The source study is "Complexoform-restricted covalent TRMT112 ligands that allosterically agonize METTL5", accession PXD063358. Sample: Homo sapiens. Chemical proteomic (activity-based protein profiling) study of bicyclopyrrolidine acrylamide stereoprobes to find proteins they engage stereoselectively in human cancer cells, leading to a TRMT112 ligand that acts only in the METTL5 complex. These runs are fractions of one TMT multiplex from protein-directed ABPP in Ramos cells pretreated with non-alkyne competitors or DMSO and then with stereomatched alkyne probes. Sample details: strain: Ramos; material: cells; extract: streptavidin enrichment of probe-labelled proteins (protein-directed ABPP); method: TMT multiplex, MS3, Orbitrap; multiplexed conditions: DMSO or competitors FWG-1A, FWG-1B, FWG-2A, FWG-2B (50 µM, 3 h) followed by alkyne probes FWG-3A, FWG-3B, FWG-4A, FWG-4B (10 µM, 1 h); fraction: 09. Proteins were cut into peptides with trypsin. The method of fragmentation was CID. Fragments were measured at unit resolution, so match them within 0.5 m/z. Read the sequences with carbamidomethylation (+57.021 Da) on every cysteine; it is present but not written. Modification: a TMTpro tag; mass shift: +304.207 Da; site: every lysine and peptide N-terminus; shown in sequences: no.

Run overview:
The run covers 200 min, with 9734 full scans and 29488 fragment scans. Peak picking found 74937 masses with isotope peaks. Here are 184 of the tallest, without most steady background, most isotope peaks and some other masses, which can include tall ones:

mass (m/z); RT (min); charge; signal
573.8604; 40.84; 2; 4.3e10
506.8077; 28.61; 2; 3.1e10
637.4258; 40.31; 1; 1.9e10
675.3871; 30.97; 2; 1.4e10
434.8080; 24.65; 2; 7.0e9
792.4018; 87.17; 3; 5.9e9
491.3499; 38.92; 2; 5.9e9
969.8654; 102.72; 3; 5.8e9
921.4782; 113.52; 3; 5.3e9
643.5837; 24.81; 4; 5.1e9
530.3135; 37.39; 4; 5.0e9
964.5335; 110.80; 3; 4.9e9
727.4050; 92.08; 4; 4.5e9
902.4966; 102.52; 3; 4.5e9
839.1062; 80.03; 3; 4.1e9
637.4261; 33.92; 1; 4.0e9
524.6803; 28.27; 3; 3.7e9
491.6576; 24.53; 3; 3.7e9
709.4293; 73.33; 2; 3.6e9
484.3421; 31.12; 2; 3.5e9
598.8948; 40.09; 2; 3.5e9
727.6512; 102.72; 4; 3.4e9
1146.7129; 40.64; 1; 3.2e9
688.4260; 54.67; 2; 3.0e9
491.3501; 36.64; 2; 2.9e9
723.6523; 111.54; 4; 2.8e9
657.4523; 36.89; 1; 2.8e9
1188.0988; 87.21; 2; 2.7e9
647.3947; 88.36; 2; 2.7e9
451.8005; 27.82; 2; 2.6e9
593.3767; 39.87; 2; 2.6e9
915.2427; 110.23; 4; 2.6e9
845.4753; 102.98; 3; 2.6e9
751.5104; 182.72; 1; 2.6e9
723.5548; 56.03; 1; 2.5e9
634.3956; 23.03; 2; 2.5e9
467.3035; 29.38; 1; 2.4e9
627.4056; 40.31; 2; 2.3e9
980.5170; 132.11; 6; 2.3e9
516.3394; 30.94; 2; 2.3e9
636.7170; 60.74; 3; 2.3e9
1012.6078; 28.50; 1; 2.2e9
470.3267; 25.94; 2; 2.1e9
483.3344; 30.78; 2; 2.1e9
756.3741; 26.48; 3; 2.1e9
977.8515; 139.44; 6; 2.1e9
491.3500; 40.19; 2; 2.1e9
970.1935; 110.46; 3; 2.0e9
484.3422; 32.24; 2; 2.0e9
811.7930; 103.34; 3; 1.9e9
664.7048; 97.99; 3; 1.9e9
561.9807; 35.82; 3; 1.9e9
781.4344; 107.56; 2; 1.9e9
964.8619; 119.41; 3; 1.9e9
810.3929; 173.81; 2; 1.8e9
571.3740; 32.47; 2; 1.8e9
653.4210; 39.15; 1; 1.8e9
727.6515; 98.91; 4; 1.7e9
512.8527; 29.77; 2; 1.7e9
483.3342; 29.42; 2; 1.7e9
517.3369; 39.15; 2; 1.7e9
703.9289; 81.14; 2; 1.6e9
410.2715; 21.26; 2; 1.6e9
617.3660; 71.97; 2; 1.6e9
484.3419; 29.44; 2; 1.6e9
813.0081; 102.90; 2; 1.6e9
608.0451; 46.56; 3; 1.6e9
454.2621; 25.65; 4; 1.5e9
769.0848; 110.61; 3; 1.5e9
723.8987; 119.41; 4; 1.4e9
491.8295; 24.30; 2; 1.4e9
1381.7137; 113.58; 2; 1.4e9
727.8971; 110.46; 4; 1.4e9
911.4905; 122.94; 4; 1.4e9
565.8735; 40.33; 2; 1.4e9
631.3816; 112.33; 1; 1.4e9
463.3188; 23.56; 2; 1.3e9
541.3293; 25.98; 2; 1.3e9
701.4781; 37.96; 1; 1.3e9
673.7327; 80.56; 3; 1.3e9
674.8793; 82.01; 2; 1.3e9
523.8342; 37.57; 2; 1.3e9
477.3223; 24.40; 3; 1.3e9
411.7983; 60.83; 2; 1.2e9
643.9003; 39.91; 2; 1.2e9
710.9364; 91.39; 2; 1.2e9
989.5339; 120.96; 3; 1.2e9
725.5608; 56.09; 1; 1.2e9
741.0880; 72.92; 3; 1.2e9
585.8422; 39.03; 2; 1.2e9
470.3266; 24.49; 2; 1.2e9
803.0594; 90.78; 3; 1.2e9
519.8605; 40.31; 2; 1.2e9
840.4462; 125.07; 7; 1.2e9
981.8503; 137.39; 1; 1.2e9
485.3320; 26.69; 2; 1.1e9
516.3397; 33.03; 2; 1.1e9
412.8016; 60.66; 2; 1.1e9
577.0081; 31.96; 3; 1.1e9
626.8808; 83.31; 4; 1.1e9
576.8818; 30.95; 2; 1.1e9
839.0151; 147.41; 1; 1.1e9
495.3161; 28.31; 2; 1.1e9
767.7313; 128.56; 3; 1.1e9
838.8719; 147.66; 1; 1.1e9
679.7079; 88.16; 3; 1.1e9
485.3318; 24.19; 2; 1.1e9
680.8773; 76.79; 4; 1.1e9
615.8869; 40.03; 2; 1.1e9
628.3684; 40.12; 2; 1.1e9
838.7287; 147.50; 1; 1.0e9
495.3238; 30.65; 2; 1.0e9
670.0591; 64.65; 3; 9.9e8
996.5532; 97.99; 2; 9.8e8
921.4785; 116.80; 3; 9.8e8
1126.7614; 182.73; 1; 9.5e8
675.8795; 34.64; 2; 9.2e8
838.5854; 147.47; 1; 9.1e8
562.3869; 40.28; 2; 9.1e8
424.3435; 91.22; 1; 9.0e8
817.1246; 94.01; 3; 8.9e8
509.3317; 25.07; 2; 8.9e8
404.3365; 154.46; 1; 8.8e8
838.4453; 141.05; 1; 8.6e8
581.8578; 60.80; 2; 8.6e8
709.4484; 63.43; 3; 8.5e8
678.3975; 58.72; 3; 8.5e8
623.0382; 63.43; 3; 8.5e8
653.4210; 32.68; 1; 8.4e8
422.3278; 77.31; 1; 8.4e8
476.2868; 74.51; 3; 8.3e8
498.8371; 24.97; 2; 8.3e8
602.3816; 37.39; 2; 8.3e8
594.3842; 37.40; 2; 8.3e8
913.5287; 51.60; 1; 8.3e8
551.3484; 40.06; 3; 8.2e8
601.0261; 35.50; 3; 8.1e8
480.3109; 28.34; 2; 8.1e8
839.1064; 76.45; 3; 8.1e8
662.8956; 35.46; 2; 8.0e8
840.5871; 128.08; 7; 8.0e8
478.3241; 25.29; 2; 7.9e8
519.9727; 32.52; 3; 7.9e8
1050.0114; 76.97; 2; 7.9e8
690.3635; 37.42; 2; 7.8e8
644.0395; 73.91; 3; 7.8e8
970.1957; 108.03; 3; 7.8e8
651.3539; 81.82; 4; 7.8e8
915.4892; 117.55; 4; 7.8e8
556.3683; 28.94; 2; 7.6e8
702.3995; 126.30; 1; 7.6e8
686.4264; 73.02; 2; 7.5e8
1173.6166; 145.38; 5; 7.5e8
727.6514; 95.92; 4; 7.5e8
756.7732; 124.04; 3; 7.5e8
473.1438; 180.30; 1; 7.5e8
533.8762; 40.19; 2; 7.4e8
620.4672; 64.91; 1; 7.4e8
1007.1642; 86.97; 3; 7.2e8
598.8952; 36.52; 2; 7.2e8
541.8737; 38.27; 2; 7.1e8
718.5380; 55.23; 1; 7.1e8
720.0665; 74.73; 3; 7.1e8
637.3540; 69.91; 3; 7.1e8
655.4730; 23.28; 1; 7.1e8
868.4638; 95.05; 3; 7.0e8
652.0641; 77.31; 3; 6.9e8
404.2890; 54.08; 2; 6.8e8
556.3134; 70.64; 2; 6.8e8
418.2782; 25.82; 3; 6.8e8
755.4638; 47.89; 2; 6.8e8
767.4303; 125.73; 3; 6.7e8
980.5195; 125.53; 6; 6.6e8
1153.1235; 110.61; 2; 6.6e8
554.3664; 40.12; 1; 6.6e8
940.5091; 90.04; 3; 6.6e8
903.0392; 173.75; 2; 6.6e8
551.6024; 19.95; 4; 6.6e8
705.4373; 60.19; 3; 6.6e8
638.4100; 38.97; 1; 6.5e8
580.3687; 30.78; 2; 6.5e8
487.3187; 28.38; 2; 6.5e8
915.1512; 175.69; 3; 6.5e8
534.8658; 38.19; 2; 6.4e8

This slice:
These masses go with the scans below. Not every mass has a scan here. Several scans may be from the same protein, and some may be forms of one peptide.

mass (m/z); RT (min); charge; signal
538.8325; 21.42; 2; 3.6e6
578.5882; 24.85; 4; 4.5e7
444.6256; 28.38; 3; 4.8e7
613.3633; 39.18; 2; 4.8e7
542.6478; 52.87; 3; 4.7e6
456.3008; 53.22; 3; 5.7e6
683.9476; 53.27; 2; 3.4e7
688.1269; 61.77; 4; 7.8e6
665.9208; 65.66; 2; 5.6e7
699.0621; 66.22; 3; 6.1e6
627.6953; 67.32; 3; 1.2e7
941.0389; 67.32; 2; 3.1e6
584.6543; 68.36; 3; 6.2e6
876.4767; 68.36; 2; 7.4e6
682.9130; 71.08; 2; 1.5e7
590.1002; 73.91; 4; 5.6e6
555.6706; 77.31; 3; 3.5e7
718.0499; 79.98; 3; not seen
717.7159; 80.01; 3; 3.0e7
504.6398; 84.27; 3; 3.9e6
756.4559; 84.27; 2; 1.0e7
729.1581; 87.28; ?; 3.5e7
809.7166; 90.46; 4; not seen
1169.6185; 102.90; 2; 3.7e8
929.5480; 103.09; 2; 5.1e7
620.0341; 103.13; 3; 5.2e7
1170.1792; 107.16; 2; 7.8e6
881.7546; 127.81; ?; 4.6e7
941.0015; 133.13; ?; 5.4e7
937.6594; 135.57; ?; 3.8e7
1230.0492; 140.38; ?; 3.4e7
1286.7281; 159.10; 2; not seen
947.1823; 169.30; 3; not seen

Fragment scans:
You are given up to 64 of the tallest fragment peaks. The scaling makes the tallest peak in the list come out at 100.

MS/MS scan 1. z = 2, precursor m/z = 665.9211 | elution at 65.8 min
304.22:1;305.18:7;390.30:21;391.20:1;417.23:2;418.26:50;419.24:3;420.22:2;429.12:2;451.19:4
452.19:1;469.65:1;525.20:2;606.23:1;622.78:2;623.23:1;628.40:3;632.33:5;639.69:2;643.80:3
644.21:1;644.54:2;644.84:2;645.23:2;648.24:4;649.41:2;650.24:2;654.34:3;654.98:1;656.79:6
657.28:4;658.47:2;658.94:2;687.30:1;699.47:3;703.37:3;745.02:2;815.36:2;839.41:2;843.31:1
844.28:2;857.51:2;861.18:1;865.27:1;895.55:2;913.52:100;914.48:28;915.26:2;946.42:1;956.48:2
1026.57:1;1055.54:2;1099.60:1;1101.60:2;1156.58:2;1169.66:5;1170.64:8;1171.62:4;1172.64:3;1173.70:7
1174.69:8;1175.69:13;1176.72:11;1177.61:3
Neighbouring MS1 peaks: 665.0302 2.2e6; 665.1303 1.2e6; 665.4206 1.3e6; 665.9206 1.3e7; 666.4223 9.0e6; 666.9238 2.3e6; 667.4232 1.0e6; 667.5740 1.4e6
Peak assignments:
* 913.52 = y9
* 418.26 = b1
* 914.48 = y9 M+1
* 390.30 = a1
* 656.79 = precursor-H2O^2
* 632.33 = y6
* 419.24 = b1 M+1
* 628.40 = b3
* 703.37 = y7
* 699.47 = b4
Peptide call: IPIAGTVVTR
How sure: 0.99

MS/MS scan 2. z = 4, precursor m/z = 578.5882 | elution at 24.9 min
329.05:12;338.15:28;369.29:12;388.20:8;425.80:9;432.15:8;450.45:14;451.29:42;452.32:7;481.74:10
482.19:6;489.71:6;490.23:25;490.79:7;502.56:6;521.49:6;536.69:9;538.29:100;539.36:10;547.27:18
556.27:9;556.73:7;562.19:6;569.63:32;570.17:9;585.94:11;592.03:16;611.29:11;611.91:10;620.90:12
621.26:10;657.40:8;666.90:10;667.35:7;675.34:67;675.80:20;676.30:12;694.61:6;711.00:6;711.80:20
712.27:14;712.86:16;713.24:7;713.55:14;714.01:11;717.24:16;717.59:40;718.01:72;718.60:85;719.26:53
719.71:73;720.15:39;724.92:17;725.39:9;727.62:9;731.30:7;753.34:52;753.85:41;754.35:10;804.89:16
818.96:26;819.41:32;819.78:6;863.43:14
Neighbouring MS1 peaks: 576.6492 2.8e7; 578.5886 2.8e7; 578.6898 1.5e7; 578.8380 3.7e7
Peak assignments:
* 538.29 = y2
* 675.34 = y3
* 753.34 = b9^2
* 451.29 = y1
* 819.41 = b10^2
* 547.27 = b5^2
* 724.92 = b8^2
* 863.43 = y5
* 369.29 = b1^2
* 611.29 = b6^2
* 539.36 = y2 M+1
* 481.74 = y6^2
* 657.40 = y3-H2O
* 452.32 = y1 M+1
* 731.30 = y11^2
Peptide call: KLEGGQQVGMHSK
How sure: 0.99

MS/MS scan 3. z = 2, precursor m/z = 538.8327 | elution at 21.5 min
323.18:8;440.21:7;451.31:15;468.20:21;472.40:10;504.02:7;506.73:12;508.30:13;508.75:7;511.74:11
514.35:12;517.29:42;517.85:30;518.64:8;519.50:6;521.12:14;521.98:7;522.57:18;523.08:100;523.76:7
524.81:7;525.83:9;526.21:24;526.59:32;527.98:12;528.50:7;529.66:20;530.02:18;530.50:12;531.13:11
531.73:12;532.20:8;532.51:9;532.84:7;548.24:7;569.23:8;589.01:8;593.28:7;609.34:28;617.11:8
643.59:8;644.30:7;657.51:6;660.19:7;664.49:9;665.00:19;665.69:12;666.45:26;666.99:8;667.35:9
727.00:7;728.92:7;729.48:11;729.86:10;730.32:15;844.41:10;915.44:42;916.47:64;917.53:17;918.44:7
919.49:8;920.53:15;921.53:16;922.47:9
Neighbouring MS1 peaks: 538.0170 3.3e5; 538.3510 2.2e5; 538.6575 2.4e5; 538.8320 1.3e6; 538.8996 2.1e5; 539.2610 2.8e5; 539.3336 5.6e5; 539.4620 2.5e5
Peak assignments: -
Peptide call: not identified

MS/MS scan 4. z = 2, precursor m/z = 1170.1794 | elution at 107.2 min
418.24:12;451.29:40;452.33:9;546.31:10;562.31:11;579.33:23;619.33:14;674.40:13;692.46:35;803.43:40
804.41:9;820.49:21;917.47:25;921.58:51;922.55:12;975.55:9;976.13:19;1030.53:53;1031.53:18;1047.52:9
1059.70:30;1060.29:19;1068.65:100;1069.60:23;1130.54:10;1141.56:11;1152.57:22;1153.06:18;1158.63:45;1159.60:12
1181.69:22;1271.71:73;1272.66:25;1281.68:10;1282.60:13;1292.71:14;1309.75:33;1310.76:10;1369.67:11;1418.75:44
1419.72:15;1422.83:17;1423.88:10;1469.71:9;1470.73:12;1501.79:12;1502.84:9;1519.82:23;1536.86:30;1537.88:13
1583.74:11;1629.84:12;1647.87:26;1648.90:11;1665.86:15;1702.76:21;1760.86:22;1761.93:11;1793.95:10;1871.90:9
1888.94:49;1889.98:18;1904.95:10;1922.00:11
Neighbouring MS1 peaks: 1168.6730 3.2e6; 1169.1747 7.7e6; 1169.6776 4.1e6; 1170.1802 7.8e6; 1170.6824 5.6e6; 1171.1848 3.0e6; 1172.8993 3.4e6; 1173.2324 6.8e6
Peak assignments:
* 1068.65 = y6
* 1271.71 = b8
* 1030.53 = b6
* 921.58 = y5
* 1888.94 = b13
* 1158.63 = b7
* 1418.75 = b9
* 451.29 = y1
* 803.43 = b4
* 692.46 = y3
* 1309.75 = y8
* 1536.86 = y10
* 1647.87 = b11
* 917.47 = b5
* 1272.66 = b8 M+1
* 1519.82 = b10
* 1069.60 = y6 M+1
* 579.33 = y2
* 1181.69 = y7
* 1760.86 = b12
* 820.49 = y4
* 1031.53 = b6 M+1
* 1889.98 = b13 M+1
* 1422.83 = y9
* 1665.86 = y11
* 1419.72 = b9 M+1
* 1292.71 = y8-NH3
* 1537.88 = y10 M+1
* 674.40 = b3
* 1159.60 = b7 M+1
* 1629.84 = b11-H2O
* 418.24 = b1
* 1501.79 = b10-H2O
* 922.55 = y5 M+1
* 1141.56 = b7-NH3
* 1922.00 = y13
* 562.31 = y2-NH3
* 1761.93 = b12 M+1
* 1793.95 = y12
* 546.31 = b2
* 1423.88 = y9 M+1
* 1310.76 = y8 M+1
* 1871.90 = b13-NH3
* 452.33 = y1 M+1
* 804.41 = b4 M+1
* 1502.84 = b10-H2O M+1
Peptide call: LQQENLQIFTQLQK
How sure: 0.99

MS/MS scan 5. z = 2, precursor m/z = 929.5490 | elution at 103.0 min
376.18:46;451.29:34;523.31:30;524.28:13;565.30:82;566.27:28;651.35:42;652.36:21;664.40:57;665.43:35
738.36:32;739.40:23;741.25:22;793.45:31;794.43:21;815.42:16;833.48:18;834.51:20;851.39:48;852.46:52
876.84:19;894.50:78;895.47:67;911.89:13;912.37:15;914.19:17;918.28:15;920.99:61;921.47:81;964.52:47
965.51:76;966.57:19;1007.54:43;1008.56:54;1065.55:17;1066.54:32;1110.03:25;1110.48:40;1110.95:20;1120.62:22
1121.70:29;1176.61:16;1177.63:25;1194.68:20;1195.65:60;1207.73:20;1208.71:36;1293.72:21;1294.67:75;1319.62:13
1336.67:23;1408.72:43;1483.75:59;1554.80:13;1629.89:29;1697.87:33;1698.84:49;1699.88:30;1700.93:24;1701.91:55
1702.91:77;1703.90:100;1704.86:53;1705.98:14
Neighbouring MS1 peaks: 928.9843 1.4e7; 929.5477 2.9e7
Peak assignments:
* 565.30 = y2
* 921.47 = precursor-NH3^2
* 894.50 = y5
* 664.40 = y3
* 851.39 = b5
* 964.52 = b6
* 376.18 = b1
* 1007.54 = y6
* 651.35 = b3
* 451.29 = y1
* 738.36 = b4
* 793.45 = y4
* 523.31 = b2
* 566.27 = y2 M+1
* 1177.63 = b8-NH3
* 1120.62 = y7
* 1293.72 = b9
* 652.36 = b3 M+1
* 1207.73 = y8
* 1194.68 = b8
* 834.51 = b5-NH3
* 833.48 = b5-H2O
* 1065.55 = b7
* 1176.61 = b8-H2O
* 524.28 = b2 M+1
Peptide call: AFQSLLTEVNK
How sure: 0.99

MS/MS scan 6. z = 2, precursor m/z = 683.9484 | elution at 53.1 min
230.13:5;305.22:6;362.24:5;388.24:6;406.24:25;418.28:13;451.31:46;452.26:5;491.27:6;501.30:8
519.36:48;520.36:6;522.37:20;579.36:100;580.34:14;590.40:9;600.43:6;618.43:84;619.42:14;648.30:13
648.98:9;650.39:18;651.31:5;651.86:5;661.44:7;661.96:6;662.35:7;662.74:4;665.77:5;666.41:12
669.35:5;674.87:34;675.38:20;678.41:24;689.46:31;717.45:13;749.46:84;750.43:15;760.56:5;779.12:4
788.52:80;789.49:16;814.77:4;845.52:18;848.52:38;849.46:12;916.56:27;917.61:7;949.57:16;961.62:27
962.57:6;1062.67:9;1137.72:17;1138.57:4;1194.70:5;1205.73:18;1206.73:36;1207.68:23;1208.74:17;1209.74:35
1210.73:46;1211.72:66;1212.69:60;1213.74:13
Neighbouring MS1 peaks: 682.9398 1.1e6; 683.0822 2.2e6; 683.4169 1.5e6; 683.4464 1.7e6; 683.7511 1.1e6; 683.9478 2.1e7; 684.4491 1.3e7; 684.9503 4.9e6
Peak assignments:
* 579.36 = y3
* 618.43 = b3
* 749.46 = y5
* 788.52 = b5
* 519.36 = b2
* 451.31 = y1
* 848.52 = y6
* 674.87 = precursor-H2O^2
* 689.46 = b4
* 961.62 = y7
* 916.56 = b7
* 406.24 = b1
* 678.41 = y4
* 522.37 = y2
* 845.52 = b6
* 789.49 = b5 M+1
* 750.43 = y5 M+1
* 619.42 = b3 M+1
* 580.34 = y3 M+1
* 849.46 = y6 M+1
* 590.40 = a3
* 501.30 = b2-H2O
* 917.61 = b7 M+1
* 600.43 = b3-H2O
* 491.27 = a2
* 962.57 = y7 M+1
* 520.36 = b2 M+1
* 760.56 = a5
* 452.26 = y1 M+1
Peptide call: TLVAVGAK
How sure: 0.99

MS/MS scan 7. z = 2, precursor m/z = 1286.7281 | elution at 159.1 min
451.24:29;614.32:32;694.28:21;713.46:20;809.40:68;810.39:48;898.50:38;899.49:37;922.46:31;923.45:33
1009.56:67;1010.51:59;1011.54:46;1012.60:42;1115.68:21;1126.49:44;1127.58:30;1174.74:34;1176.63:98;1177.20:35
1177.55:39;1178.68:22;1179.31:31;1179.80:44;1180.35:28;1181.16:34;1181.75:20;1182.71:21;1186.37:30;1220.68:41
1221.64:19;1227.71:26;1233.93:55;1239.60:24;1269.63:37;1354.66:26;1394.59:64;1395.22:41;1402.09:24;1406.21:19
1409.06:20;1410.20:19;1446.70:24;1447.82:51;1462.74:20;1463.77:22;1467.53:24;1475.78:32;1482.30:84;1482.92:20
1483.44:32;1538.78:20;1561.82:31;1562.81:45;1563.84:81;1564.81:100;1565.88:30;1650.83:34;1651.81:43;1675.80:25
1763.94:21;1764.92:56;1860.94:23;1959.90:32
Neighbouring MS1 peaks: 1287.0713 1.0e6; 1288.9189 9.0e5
Peak assignments:
* 1563.84 = y11
* 809.40 = b4
* 1009.56 = b6
* 1126.49 = y7
* 1651.81 = y12 M+1
* 898.50 = y5
* 1650.83 = y12
* 614.32 = y2
* 922.46 = b5
* 1561.82 = b11
* 1127.58 = y7 M+1
* 451.24 = y1
* 1446.70 = b10
* 1239.60 = y8
* 1860.94 = y14-H2O
* 694.28 = b3
* 1763.94 = y13
* 713.46 = y3
Peptide call: LEFDLSPLNLDIGQVYK
How sure: 0.99

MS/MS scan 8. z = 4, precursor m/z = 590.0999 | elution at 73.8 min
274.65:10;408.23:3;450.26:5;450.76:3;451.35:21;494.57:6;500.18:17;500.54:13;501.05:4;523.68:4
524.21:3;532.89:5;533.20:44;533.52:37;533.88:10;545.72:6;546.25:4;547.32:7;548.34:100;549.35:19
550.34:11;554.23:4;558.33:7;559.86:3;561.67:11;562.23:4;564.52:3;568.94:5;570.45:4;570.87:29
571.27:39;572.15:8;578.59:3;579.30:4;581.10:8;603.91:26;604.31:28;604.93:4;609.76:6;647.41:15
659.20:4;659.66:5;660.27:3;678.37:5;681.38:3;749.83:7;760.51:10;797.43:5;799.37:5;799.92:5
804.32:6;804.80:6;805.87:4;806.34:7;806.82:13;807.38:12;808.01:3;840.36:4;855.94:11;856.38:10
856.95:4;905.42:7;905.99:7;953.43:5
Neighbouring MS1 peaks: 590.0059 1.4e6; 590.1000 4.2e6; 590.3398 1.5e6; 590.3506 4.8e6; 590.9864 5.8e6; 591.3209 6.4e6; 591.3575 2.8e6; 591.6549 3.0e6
Peak assignments:
* 548.34 = y2
* 533.20 = b11^3
* 571.27 = b12^3
* 604.31 = b13^3
* 451.35 = y1
* 647.41 = y3
* 500.54 = b10^3
* 855.94 = b12^2
* 274.65 = y2^2
* 760.51 = y4
* 681.38 = b9^2
Peptide call: LTHNEFTITHVIVPK
How sure: 0.99

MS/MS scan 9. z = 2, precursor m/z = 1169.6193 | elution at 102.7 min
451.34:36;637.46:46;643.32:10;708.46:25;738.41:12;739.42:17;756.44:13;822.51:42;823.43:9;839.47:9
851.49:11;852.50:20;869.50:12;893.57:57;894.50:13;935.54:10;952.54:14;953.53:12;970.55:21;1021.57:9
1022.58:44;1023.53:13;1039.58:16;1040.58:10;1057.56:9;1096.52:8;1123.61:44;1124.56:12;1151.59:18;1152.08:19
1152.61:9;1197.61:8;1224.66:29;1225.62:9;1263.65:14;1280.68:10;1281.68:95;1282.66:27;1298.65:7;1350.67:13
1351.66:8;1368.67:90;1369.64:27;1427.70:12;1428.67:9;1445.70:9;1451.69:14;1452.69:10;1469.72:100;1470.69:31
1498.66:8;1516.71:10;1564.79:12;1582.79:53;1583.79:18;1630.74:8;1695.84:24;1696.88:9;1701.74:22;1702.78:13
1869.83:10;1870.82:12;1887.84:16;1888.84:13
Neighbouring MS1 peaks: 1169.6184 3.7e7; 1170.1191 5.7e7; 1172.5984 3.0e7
Peak assignments: -
Peptide call: unknown

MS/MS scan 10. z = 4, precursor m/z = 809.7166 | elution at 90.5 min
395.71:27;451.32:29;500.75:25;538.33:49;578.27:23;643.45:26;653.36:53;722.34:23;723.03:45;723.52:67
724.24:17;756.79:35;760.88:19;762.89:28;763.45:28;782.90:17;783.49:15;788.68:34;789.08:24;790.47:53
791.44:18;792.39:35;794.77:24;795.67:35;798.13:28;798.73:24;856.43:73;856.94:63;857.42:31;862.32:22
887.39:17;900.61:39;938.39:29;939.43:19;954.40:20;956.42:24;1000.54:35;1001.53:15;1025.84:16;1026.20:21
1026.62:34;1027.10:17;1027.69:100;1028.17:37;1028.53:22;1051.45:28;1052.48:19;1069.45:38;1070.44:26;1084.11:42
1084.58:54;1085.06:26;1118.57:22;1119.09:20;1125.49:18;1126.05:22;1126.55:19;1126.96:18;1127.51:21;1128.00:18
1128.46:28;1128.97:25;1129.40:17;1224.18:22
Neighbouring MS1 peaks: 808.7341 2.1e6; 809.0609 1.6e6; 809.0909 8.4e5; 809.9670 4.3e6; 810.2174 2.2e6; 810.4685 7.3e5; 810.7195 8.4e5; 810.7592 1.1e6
Peak assignments:
* 856.43 = b11^2
* 1084.58 = y14^2
* 653.36 = y3
* 790.47 = y4
* 538.33 = y2
* 1069.45 = b8
* 1000.54 = y6
* 938.39 = b7-H2O
* 451.32 = y1
* 762.89 = y11^2
* 395.71 = y4^2
* 1070.44 = b8 M+1
* 500.75 = y6^2
* 956.42 = b7
* 578.27 = b3
* 722.34 = b5
* 1224.18 = b18^2
* 1118.57 = b16^2
* 954.40 = b13^2 or y21^3
* 939.43 = b7-H2O M+1
* 791.44 = y4 M+1
* 1001.53 = y6 M+1
Peptide call: ASDGSFSLPLKPVISQPIHDSK
How sure: 0.99

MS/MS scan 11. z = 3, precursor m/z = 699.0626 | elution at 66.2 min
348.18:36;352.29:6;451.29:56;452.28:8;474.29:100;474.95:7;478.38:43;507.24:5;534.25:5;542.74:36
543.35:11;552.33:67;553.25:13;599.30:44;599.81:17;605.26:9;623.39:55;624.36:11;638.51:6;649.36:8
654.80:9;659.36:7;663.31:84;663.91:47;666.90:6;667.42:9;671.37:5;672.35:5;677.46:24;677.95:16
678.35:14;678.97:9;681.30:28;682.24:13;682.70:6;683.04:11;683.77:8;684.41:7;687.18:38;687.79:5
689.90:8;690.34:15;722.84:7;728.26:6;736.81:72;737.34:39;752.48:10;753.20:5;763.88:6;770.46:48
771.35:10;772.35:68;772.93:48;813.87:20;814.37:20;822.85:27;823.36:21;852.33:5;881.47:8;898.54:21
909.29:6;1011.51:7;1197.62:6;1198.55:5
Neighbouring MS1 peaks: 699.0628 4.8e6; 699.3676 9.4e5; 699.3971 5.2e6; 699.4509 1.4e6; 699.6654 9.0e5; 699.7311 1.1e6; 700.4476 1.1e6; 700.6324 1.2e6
Peak assignments:
* 663.31 = b10^2
* 736.81 = b11^2
* 772.35 = b12^2
* 552.33 = y2
* 451.29 = y1
* 623.39 = y3
* 770.46 = y4
* 599.30 = b9^2
* 542.74 = b8^2
* 822.85 = b13^2
* 898.54 = y5
* 553.25 = y2 M+1
* 624.36 = y3 M+1
* 771.35 = y4 M+1
* 752.48 = y4-H2O
* 654.80 = b10-NH3^2 or b10-H2O^2
* 683.77 = y10^2
* 452.28 = y1 M+1
* 881.47 = y5-NH3
* 1011.51 = y6
* 1197.62 = b9
* 1198.55 = b9 M+1
* 507.24 = b7^2
Peptide call: DHATLNGALQFATK
How sure: 0.99

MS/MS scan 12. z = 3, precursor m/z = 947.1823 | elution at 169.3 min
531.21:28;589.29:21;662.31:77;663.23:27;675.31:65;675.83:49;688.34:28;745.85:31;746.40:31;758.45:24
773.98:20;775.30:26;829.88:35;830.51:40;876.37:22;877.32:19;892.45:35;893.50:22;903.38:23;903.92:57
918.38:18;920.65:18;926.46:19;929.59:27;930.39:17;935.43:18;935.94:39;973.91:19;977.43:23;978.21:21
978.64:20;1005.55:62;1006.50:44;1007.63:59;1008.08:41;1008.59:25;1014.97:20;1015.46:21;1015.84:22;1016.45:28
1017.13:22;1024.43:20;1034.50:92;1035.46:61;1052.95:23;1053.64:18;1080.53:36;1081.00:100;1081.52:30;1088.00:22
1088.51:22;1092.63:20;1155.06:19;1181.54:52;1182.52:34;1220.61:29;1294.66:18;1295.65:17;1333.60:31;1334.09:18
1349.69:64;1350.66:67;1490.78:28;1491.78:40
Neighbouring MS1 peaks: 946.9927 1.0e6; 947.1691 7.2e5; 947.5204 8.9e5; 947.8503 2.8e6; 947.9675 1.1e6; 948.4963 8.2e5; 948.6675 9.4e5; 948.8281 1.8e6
Peak assignments:
* 1034.50 = y9
* 662.31 = y5
* 1350.66 = b10 M+1
* 1349.69 = b10
* 1005.55 = b7
* 1035.46 = y9 M+1
* 903.92 = b14^2
* 1181.54 = y10
* 1006.50 = b7 M+1
* 1080.53 = b18-H2O^2
* 829.88 = b13^2
* 892.45 = b6
* 1182.52 = y10 M+1
* 746.40 = y13^2
* 1333.60 = b22^2
* 1220.61 = b9
* 1016.45 = y9-H2O
* 1490.78 = y13
* 531.21 = y4
* 688.34 = b4 or y12-H2O^2
* 663.23 = y5 M+1
* 775.30 = y6
* 977.43 = y8
* 876.37 = y7
* 893.50 = b6 M+1
* 589.29 = b3
* 1092.63 = b8
* 1155.06 = b19^2
* 918.38 = y16^2
* 1294.66 = y11
* 1295.65 = y11 M+1
Peptide call: GQVVGFISQEPVLFGTTIMENIR
How sure: 0.99

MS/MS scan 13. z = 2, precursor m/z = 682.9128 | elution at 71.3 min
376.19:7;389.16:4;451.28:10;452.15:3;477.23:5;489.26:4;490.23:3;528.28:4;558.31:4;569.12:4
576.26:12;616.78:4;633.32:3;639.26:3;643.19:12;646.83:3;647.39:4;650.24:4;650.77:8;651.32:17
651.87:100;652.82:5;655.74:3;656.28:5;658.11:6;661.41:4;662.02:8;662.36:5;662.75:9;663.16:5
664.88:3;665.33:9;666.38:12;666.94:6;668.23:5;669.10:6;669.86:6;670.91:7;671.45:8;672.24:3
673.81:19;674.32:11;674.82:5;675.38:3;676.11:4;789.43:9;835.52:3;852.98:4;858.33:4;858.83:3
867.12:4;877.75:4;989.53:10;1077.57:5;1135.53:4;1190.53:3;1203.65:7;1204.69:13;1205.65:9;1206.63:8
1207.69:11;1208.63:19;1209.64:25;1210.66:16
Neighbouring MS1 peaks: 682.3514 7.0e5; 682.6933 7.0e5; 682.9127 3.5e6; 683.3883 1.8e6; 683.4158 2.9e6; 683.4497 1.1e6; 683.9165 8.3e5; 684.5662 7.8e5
Peak assignments:
* 673.81 = precursor-H2O^2
* 576.26 = b3
* 989.53 = y8
* 789.43 = y6
* 376.19 = b1
* 1077.57 = b7
* 477.23 = b2
* 558.31 = b3-H2O
Peptide call: ATVPYQLLR
How sure: 0.90

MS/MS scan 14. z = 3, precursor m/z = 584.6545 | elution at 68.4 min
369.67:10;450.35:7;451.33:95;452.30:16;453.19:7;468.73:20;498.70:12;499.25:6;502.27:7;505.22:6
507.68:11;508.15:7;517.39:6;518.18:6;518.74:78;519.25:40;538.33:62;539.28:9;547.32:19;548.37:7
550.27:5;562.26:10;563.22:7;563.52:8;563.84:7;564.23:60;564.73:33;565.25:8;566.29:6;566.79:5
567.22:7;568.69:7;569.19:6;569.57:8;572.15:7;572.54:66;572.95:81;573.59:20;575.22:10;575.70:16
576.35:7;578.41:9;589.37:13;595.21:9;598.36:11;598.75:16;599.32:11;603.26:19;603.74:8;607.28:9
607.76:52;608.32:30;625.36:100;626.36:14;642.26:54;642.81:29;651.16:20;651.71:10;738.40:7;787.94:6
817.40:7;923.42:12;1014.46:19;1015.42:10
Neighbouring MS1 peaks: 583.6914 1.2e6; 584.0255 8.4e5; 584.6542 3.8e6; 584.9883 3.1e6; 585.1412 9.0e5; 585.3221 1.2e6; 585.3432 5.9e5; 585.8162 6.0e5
Peak assignments:
* 625.36 = y3
* 451.33 = y1
* 538.33 = y2
* 564.23 = b7^2
* 642.26 = b9-H2O^2
* 607.76 = b8^2
* 651.16 = b9^2
* 1014.46 = b6
* 547.32 = b2-H2O
* 598.75 = b8-H2O^2
* 452.30 = y1 M+1
* 626.36 = y3 M+1
* 498.70 = b6-H2O^2
* 507.68 = b6^2
* 1015.42 = b6 M+1
* 539.28 = y2 M+1
* 738.40 = y4
* 548.37 = b2-H2O M+1
Peptide call: IFDSSCISSK
How sure: 0.98

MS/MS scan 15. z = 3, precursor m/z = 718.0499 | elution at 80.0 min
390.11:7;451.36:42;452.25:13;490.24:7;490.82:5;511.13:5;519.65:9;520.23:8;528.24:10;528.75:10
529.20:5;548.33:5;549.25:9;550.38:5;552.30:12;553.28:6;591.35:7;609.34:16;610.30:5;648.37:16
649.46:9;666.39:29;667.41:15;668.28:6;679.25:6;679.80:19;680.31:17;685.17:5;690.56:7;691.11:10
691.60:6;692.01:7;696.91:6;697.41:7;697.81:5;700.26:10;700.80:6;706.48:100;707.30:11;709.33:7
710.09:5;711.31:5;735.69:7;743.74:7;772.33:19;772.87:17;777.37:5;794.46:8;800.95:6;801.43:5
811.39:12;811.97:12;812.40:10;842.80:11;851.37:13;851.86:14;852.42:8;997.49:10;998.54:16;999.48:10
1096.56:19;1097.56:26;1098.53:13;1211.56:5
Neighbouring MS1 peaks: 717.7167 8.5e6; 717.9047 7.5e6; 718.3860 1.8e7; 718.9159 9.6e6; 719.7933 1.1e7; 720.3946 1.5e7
Peak assignments:
* 451.36 = y1
* 666.39 = y4
* 1096.56 = b6
* 772.33 = b10^2
* 679.80 = b8^2
* 609.34 = y3
* 648.37 = y4-H2O
* 667.41 = y4 M+1
* 452.25 = y1 M+1
* 811.39 = b4
* 552.30 = y2
* 528.75 = y7^2
* 997.49 = b5
* 549.25 = b6^2
* 794.46 = y5
* 591.35 = y3-H2O
* 743.74 = b9^2
* 800.95 = b11^2
* 553.28 = y2 M+1
* 610.30 = y3 M+1
* 1211.56 = b7
* 777.37 = y5-NH3
Peptide call: ELYTWVN(deam)M(ox)QGGTK
How sure: 0.45
Not ruled out: ELYTWVNM(ox)QGGTK with an M+1 precursor (0.45)

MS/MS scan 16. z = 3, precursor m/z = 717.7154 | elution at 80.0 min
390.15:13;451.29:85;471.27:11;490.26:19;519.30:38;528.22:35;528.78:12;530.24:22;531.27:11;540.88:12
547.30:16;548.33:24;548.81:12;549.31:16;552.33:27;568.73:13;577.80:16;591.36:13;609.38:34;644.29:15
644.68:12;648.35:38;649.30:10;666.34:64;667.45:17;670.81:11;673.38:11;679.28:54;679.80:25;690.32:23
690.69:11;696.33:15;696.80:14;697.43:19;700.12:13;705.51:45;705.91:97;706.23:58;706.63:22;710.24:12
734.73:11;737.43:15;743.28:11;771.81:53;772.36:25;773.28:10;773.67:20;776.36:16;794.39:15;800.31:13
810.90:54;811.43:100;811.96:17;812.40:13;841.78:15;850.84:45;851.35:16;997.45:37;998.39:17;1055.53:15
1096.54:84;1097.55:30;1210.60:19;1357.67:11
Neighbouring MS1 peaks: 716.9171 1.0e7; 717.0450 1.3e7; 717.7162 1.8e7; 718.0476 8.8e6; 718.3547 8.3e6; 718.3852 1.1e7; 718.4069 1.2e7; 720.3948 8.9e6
Peak assignments:
* 811.43 = b4
* 451.29 = y1
* 1096.54 = b6
* 666.34 = y4
* 679.28 = b8^2
* 771.81 = b10^2
* 850.84 = b12^2
* 648.35 = y4-H2O
* 519.30 = a2
* 997.45 = b5
* 528.22 = y7^2
* 609.38 = y3
* 1097.55 = b6 M+1
* 552.33 = y2
* 1210.60 = b7
* 998.39 = b5 M+1
* 667.45 = y4 M+1
* 577.80 = y8^2
* 547.30 = b2
* 794.39 = y5
* 1055.53 = y7
* 800.31 = b11^2
* 591.36 = y3-H2O
* 710.24 = b3
* 548.81 = b6^2
* 743.28 = b9^2
* 471.27 = y6^2
* 1357.67 = b8
* 649.30 = y4-H2O M+1
Peptide call: ELYTWVNM(ox)QGGTK
How sure: 0.99

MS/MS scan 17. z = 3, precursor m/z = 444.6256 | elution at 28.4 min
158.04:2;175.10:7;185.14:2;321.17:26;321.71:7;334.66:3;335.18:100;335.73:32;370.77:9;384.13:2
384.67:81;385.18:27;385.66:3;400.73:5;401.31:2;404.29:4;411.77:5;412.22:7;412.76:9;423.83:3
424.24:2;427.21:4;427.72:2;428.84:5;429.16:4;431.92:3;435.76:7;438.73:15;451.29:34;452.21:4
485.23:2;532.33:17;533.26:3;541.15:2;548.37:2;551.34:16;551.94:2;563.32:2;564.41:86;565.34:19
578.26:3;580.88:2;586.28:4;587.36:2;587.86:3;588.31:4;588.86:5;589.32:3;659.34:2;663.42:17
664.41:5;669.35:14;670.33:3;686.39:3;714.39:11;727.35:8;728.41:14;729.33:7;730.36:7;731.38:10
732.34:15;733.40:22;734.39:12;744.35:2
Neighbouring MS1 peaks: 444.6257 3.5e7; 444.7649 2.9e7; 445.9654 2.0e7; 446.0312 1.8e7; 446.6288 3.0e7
Peak assignments:
* 335.18 = b4^2
* 564.41 = y2
* 384.67 = b5^2
* 451.29 = y1
* 565.34 = y2 M+1
* 663.42 = y3
* 532.33 = b3
* 438.73 = precursor-H2O^3
* 669.35 = b4
* 400.73 = y4^2
* 664.41 = y3 M+1
* 452.21 = y1 M+1
* 670.33 = b4 M+1
* 533.26 = b3 M+1
Peptide call: GIGHVIK
How sure: 0.80

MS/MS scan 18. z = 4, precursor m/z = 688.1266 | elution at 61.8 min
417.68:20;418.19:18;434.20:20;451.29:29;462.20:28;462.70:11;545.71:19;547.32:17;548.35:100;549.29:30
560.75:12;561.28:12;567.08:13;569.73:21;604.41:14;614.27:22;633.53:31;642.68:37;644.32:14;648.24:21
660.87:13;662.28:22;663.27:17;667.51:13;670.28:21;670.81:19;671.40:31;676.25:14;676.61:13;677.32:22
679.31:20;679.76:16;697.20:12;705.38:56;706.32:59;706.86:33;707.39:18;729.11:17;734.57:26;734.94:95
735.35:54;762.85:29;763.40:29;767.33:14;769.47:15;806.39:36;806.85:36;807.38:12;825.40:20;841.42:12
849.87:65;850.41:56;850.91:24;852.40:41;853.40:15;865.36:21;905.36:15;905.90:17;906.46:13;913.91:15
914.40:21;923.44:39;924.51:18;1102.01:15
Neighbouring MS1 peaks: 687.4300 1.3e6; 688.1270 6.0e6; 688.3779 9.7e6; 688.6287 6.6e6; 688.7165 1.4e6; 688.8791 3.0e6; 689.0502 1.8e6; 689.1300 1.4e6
Peak assignments:
* 548.35 = y2
* 734.94 = b17^3 or y17^3
* 849.87 = y12^2
* 706.32 = y9^2
* 705.38 = b4 or b11^2
* 852.40 = b5
* 923.44 = b6
* 642.68 = b15^3
* 806.85 = y11^2
* 633.53 = y14^3
* 549.29 = y2 M+1
* 762.85 = y10^2
* 451.29 = y1
* 662.28 = y3
* 677.32 = a4
* 614.27 = y7^2
* 914.40 = y13^2
* 825.40 = y4
* 434.20 = b1
* 545.71 = y6^2
* 670.81 = y8^2
* 924.51 = b6 M+1
* 547.32 = b2
* 1102.01 = y17^2 or b17^2
* 853.40 = b5 M+1
* 604.41 = b3 or b9-H2O^2
* 644.32 = y3-H2O
Peptide call: ELGTFAQSSIALHHQYNPK
How sure: 0.99

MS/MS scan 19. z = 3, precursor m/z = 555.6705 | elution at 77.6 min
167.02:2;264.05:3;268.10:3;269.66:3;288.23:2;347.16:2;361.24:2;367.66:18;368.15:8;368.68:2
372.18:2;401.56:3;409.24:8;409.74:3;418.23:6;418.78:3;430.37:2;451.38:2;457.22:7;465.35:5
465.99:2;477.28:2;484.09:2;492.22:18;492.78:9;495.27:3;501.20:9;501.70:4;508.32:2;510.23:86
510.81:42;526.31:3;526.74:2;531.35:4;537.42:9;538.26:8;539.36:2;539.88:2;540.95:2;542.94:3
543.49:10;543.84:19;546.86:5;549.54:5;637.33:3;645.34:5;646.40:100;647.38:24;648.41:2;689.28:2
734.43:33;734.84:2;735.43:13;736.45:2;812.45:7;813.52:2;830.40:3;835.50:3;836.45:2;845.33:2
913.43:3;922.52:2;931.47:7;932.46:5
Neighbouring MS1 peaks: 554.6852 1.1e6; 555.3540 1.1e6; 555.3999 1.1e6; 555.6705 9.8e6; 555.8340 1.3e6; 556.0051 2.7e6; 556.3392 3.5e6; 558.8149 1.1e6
Peak assignments:
* 646.40 = b3
* 510.23 = y9^2
* 734.43 = y6
* 647.38 = b3 M+1
* 367.66 = y6^2
* 501.20 = y9-H2O^2
* 409.24 = y7-H2O^2
* 457.22 = b6-H2O^2
* 812.45 = b5-H2O
* 931.47 = b6
* 531.35 = b2
* 830.40 = b5
* 637.33 = y5
* 913.43 = b6-H2O
* 269.66 = y4^2
* 835.50 = y7
* 813.52 = b5-H2O M+1
* 922.52 = y8
Peptide call: LLDPSTPVHILR
How sure: 0.99

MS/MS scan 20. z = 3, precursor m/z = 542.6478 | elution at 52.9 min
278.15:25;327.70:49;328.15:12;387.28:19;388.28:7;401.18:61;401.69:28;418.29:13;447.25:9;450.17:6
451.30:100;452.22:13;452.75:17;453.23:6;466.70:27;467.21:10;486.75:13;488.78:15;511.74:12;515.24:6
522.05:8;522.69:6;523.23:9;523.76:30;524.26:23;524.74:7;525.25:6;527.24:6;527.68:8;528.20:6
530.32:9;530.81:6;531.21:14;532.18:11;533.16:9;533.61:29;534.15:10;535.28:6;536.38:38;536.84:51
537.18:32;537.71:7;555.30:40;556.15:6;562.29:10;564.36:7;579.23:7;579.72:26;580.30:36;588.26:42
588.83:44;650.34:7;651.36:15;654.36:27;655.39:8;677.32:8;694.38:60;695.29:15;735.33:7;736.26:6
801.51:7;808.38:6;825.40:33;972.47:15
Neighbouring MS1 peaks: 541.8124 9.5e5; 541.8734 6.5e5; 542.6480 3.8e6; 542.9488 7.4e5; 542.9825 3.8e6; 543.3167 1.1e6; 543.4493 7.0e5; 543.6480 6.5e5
Peak assignments:
* 451.30 = y1
* 401.18 = b4^2
* 694.38 = y3
* 327.70 = b3^2
* 588.26 = b7^2
* 555.30 = b2
* 536.38 = y6^2
* 580.30 = y2
* 825.40 = y4
* 523.76 = b6^2
* 654.36 = b3
* 466.70 = b5^2
* 278.15 = b2^2
* 695.29 = y3 M+1
* 972.47 = y5
* 452.22 = y1 M+1
* 486.75 = y5^2
* 418.29 = b1
* 562.29 = y2-H2O
* 655.39 = b3 M+1
* 677.32 = y3-NH3
* 801.51 = b4
* 579.23 = b7-H2O^2
* 556.15 = b2 M+1
* 808.38 = y4-NH3
Peptide call: IHVFMNEK
How sure: 0.99

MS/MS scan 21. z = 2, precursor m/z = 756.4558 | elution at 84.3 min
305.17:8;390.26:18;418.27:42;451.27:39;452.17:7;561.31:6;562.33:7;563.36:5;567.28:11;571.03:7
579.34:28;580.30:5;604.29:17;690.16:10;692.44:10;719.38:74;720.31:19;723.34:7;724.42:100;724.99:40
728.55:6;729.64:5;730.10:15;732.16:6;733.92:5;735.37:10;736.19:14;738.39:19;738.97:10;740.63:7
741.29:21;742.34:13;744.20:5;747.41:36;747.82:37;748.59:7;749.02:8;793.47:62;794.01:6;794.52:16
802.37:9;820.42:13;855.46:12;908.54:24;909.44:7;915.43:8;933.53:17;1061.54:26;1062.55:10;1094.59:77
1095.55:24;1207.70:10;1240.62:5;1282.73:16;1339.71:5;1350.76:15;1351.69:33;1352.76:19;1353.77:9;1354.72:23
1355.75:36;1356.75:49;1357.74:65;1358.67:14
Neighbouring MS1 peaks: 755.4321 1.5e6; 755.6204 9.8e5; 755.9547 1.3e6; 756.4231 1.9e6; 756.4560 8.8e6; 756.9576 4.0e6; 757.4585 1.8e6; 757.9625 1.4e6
Peak assignments:
* 1094.59 = y6
* 719.38 = b3
* 793.47 = y4
* 418.27 = b1
* 451.27 = y1
* 747.82 = precursor-H2O^2
* 579.34 = y2
* 1061.54 = b6
* 908.54 = y5
* 1095.55 = y6 M+1
* 720.31 = b3 M+1
* 390.26 = a1
* 604.29 = b2
* 933.53 = b5
* 820.42 = b4
* 1062.55 = b6 M+1
* 692.44 = y3
* 802.37 = b4-H2O
* 915.43 = b5-H2O
* 452.17 = y1 M+1
* 909.44 = y5 M+1
* 562.33 = y2-NH3
* 561.31 = y2-H2O
* 580.30 = y2 M+1
Peptide call: IWDTLQK
How sure: 0.99

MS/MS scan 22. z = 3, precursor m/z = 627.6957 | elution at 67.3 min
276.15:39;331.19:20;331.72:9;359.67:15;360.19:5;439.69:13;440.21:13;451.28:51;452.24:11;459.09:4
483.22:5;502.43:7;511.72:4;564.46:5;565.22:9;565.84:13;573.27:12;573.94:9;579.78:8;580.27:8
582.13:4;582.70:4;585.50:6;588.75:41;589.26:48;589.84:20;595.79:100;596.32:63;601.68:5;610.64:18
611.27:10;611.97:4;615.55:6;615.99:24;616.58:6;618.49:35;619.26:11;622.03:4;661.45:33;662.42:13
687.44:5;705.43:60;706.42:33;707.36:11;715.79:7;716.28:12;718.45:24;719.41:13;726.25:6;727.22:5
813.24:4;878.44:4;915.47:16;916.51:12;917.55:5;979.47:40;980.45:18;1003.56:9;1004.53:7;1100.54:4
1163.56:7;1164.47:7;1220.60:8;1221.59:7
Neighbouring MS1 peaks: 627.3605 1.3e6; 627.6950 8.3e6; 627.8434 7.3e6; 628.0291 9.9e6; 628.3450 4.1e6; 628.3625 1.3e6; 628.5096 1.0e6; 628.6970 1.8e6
Peak assignments:
* 705.43 = b4
* 451.28 = y1
* 589.26 = y9^2
* 618.49 = b3
* 661.45 = y3
* 706.42 = b4 M+1
* 718.45 = y4
* 331.19 = y3^2
* 610.64 = b10^2
* 359.67 = y4^2
* 719.41 = y4 M+1
* 439.69 = y5^2
* 662.42 = y3 M+1
* 716.28 = b12^2
* 573.27 = b9-H2O^2
* 452.24 = y1 M+1
* 1003.56 = b8
* 579.78 = y9-H2O^2
* 1220.60 = b10
* 1163.56 = b9
* 502.43 = b8^2
* 1164.47 = b9 M+1
* 1221.59 = b10 M+1
* 564.46 = y2
* 687.44 = b4-H2O
* 483.22 = y6^2
* 511.72 = y7^2
* 878.44 = y5
Peptide call: SILSPGGSCGPIK
How sure: 0.99

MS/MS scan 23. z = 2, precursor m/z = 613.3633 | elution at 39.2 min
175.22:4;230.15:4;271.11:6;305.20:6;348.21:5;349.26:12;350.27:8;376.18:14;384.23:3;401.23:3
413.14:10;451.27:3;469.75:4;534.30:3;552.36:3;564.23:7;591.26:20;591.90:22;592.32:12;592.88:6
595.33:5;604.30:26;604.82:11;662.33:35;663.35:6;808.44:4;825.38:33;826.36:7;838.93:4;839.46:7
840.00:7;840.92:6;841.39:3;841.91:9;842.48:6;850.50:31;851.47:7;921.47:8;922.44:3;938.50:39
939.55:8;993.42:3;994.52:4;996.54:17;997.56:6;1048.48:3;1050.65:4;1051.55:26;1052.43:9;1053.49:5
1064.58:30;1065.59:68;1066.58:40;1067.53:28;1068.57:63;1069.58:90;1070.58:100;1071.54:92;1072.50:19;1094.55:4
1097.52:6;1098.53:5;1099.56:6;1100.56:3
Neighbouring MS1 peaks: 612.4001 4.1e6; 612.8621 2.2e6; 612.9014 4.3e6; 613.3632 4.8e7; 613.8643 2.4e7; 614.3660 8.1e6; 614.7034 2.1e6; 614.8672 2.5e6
Peak assignments:
* 938.50 = b6
* 662.33 = b4
* 825.38 = b5
* 850.50 = y7
* 604.30 = precursor-H2O^2
* 1051.55 = b7
* 376.18 = b1
* 1052.43 = b7 M+1
* 939.55 = b6 M+1
* 921.47 = b6-NH3
* 851.47 = y7 M+1
* 826.36 = b5 M+1
* 564.23 = y4
* 663.35 = b4 M+1
* 271.11 = y2-NH3
* 348.21 = a1
* 808.44 = b5-NH3
* 175.22 = y1
* 534.30 = b3
* 384.23 = y3-NH3
* 401.23 = y3
* 922.44 = b6-NH3 M+1
Peptide call: AGTQYLLR
How sure: 0.99

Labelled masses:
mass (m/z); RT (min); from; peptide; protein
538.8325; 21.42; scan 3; unlabelled; -
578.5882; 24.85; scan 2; KLEGGQQVGMHSK; NEK9
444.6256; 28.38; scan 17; GIGHVIK (uncertain); UPF1, if the peptide is right
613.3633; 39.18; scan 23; AGTQYLLR; SERPINB9
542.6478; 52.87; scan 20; IHVFMNEK; WDR76
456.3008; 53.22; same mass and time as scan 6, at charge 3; TLVAVGAK; WDR76
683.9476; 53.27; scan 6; TLVAVGAK; WDR76
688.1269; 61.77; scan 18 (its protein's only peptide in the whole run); ELGTFAQSSIALHHQYNPK; YY1AP1 (or a close relative) (rests on one peptide)
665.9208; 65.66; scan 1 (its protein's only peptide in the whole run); IPIAGTVVTR; ARHGEF6 (rests on one peptide)
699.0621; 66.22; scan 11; DHATLNGALQFATK; DCAF16
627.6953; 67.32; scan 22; SILSPGGSCGPIK; GTF2I
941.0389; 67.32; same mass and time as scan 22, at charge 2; SILSPGGSCGPIK; GTF2I
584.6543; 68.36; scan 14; IFDSSCISSK; WDR76
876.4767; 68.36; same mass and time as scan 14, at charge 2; IFDSSCISSK; WDR76
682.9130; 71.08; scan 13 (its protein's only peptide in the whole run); ATVPYQLLR; GLCCI1 (rests on one peptide)
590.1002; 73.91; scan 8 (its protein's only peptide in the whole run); LTHNEFTITHVIVPK; STAMBPL1 (rests on one peptide)
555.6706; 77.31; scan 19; LLDPSTPVHILR; DCAF16
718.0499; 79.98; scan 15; ELYTWVN(deam)M(ox)QGGTK (uncertain); NEK9
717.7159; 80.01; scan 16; ELYTWVNM(ox)QGGTK; NEK9
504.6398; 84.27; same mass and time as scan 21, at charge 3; IWDTLQK; LRPPRC
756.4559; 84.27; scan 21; IWDTLQK; LRPPRC
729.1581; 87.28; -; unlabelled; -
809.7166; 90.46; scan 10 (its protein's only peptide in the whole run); ASDGSFSLPLKPVISQPIHDSK; NFKB2 (rests on one peptide)
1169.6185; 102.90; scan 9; unlabelled; -
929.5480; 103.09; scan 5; AFQSLLTEVNK; SERPINB9
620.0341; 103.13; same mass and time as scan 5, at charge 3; AFQSLLTEVNK; SERPINB9
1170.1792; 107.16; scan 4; LQQENLQIFTQLQK; NEK9
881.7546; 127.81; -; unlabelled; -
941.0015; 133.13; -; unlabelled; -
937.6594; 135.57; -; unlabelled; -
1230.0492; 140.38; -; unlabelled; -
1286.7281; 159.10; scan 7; LEFDLSPLNLDIGQVYK; AASDHPPT
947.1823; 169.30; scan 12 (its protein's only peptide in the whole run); GQVVGFISQEPVLFGTTIMENIR; ABCB8 (rests on one peptide)

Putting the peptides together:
- Scans 2, 4, 15 and 16: 3 peptides of Serine/threonine-protein kinase Nek9 (NEK9, Q8TD19). These scans cover residues 389-401, 916-929 and 933-945 of its 979 residues.
- Scans 5 and 23: 2 peptides of Serpin B9 (SERPINB9, P50453). These scans cover residues 69-87 of its 376 residues.
- Scans 6, 14 and 20: 3 peptides of WD repeat-containing protein 76 (WDR76, Q9H967). These scans cover residues 328-335, 522-531 and 617-624 of its 626 residues.
- Scans 11 and 19: 2 peptides of DDB1- and CUL4-associated factor 16 (DCAF16, Q9NXF7). These scans cover residues 80-91 and 137-150 of its 216 residues.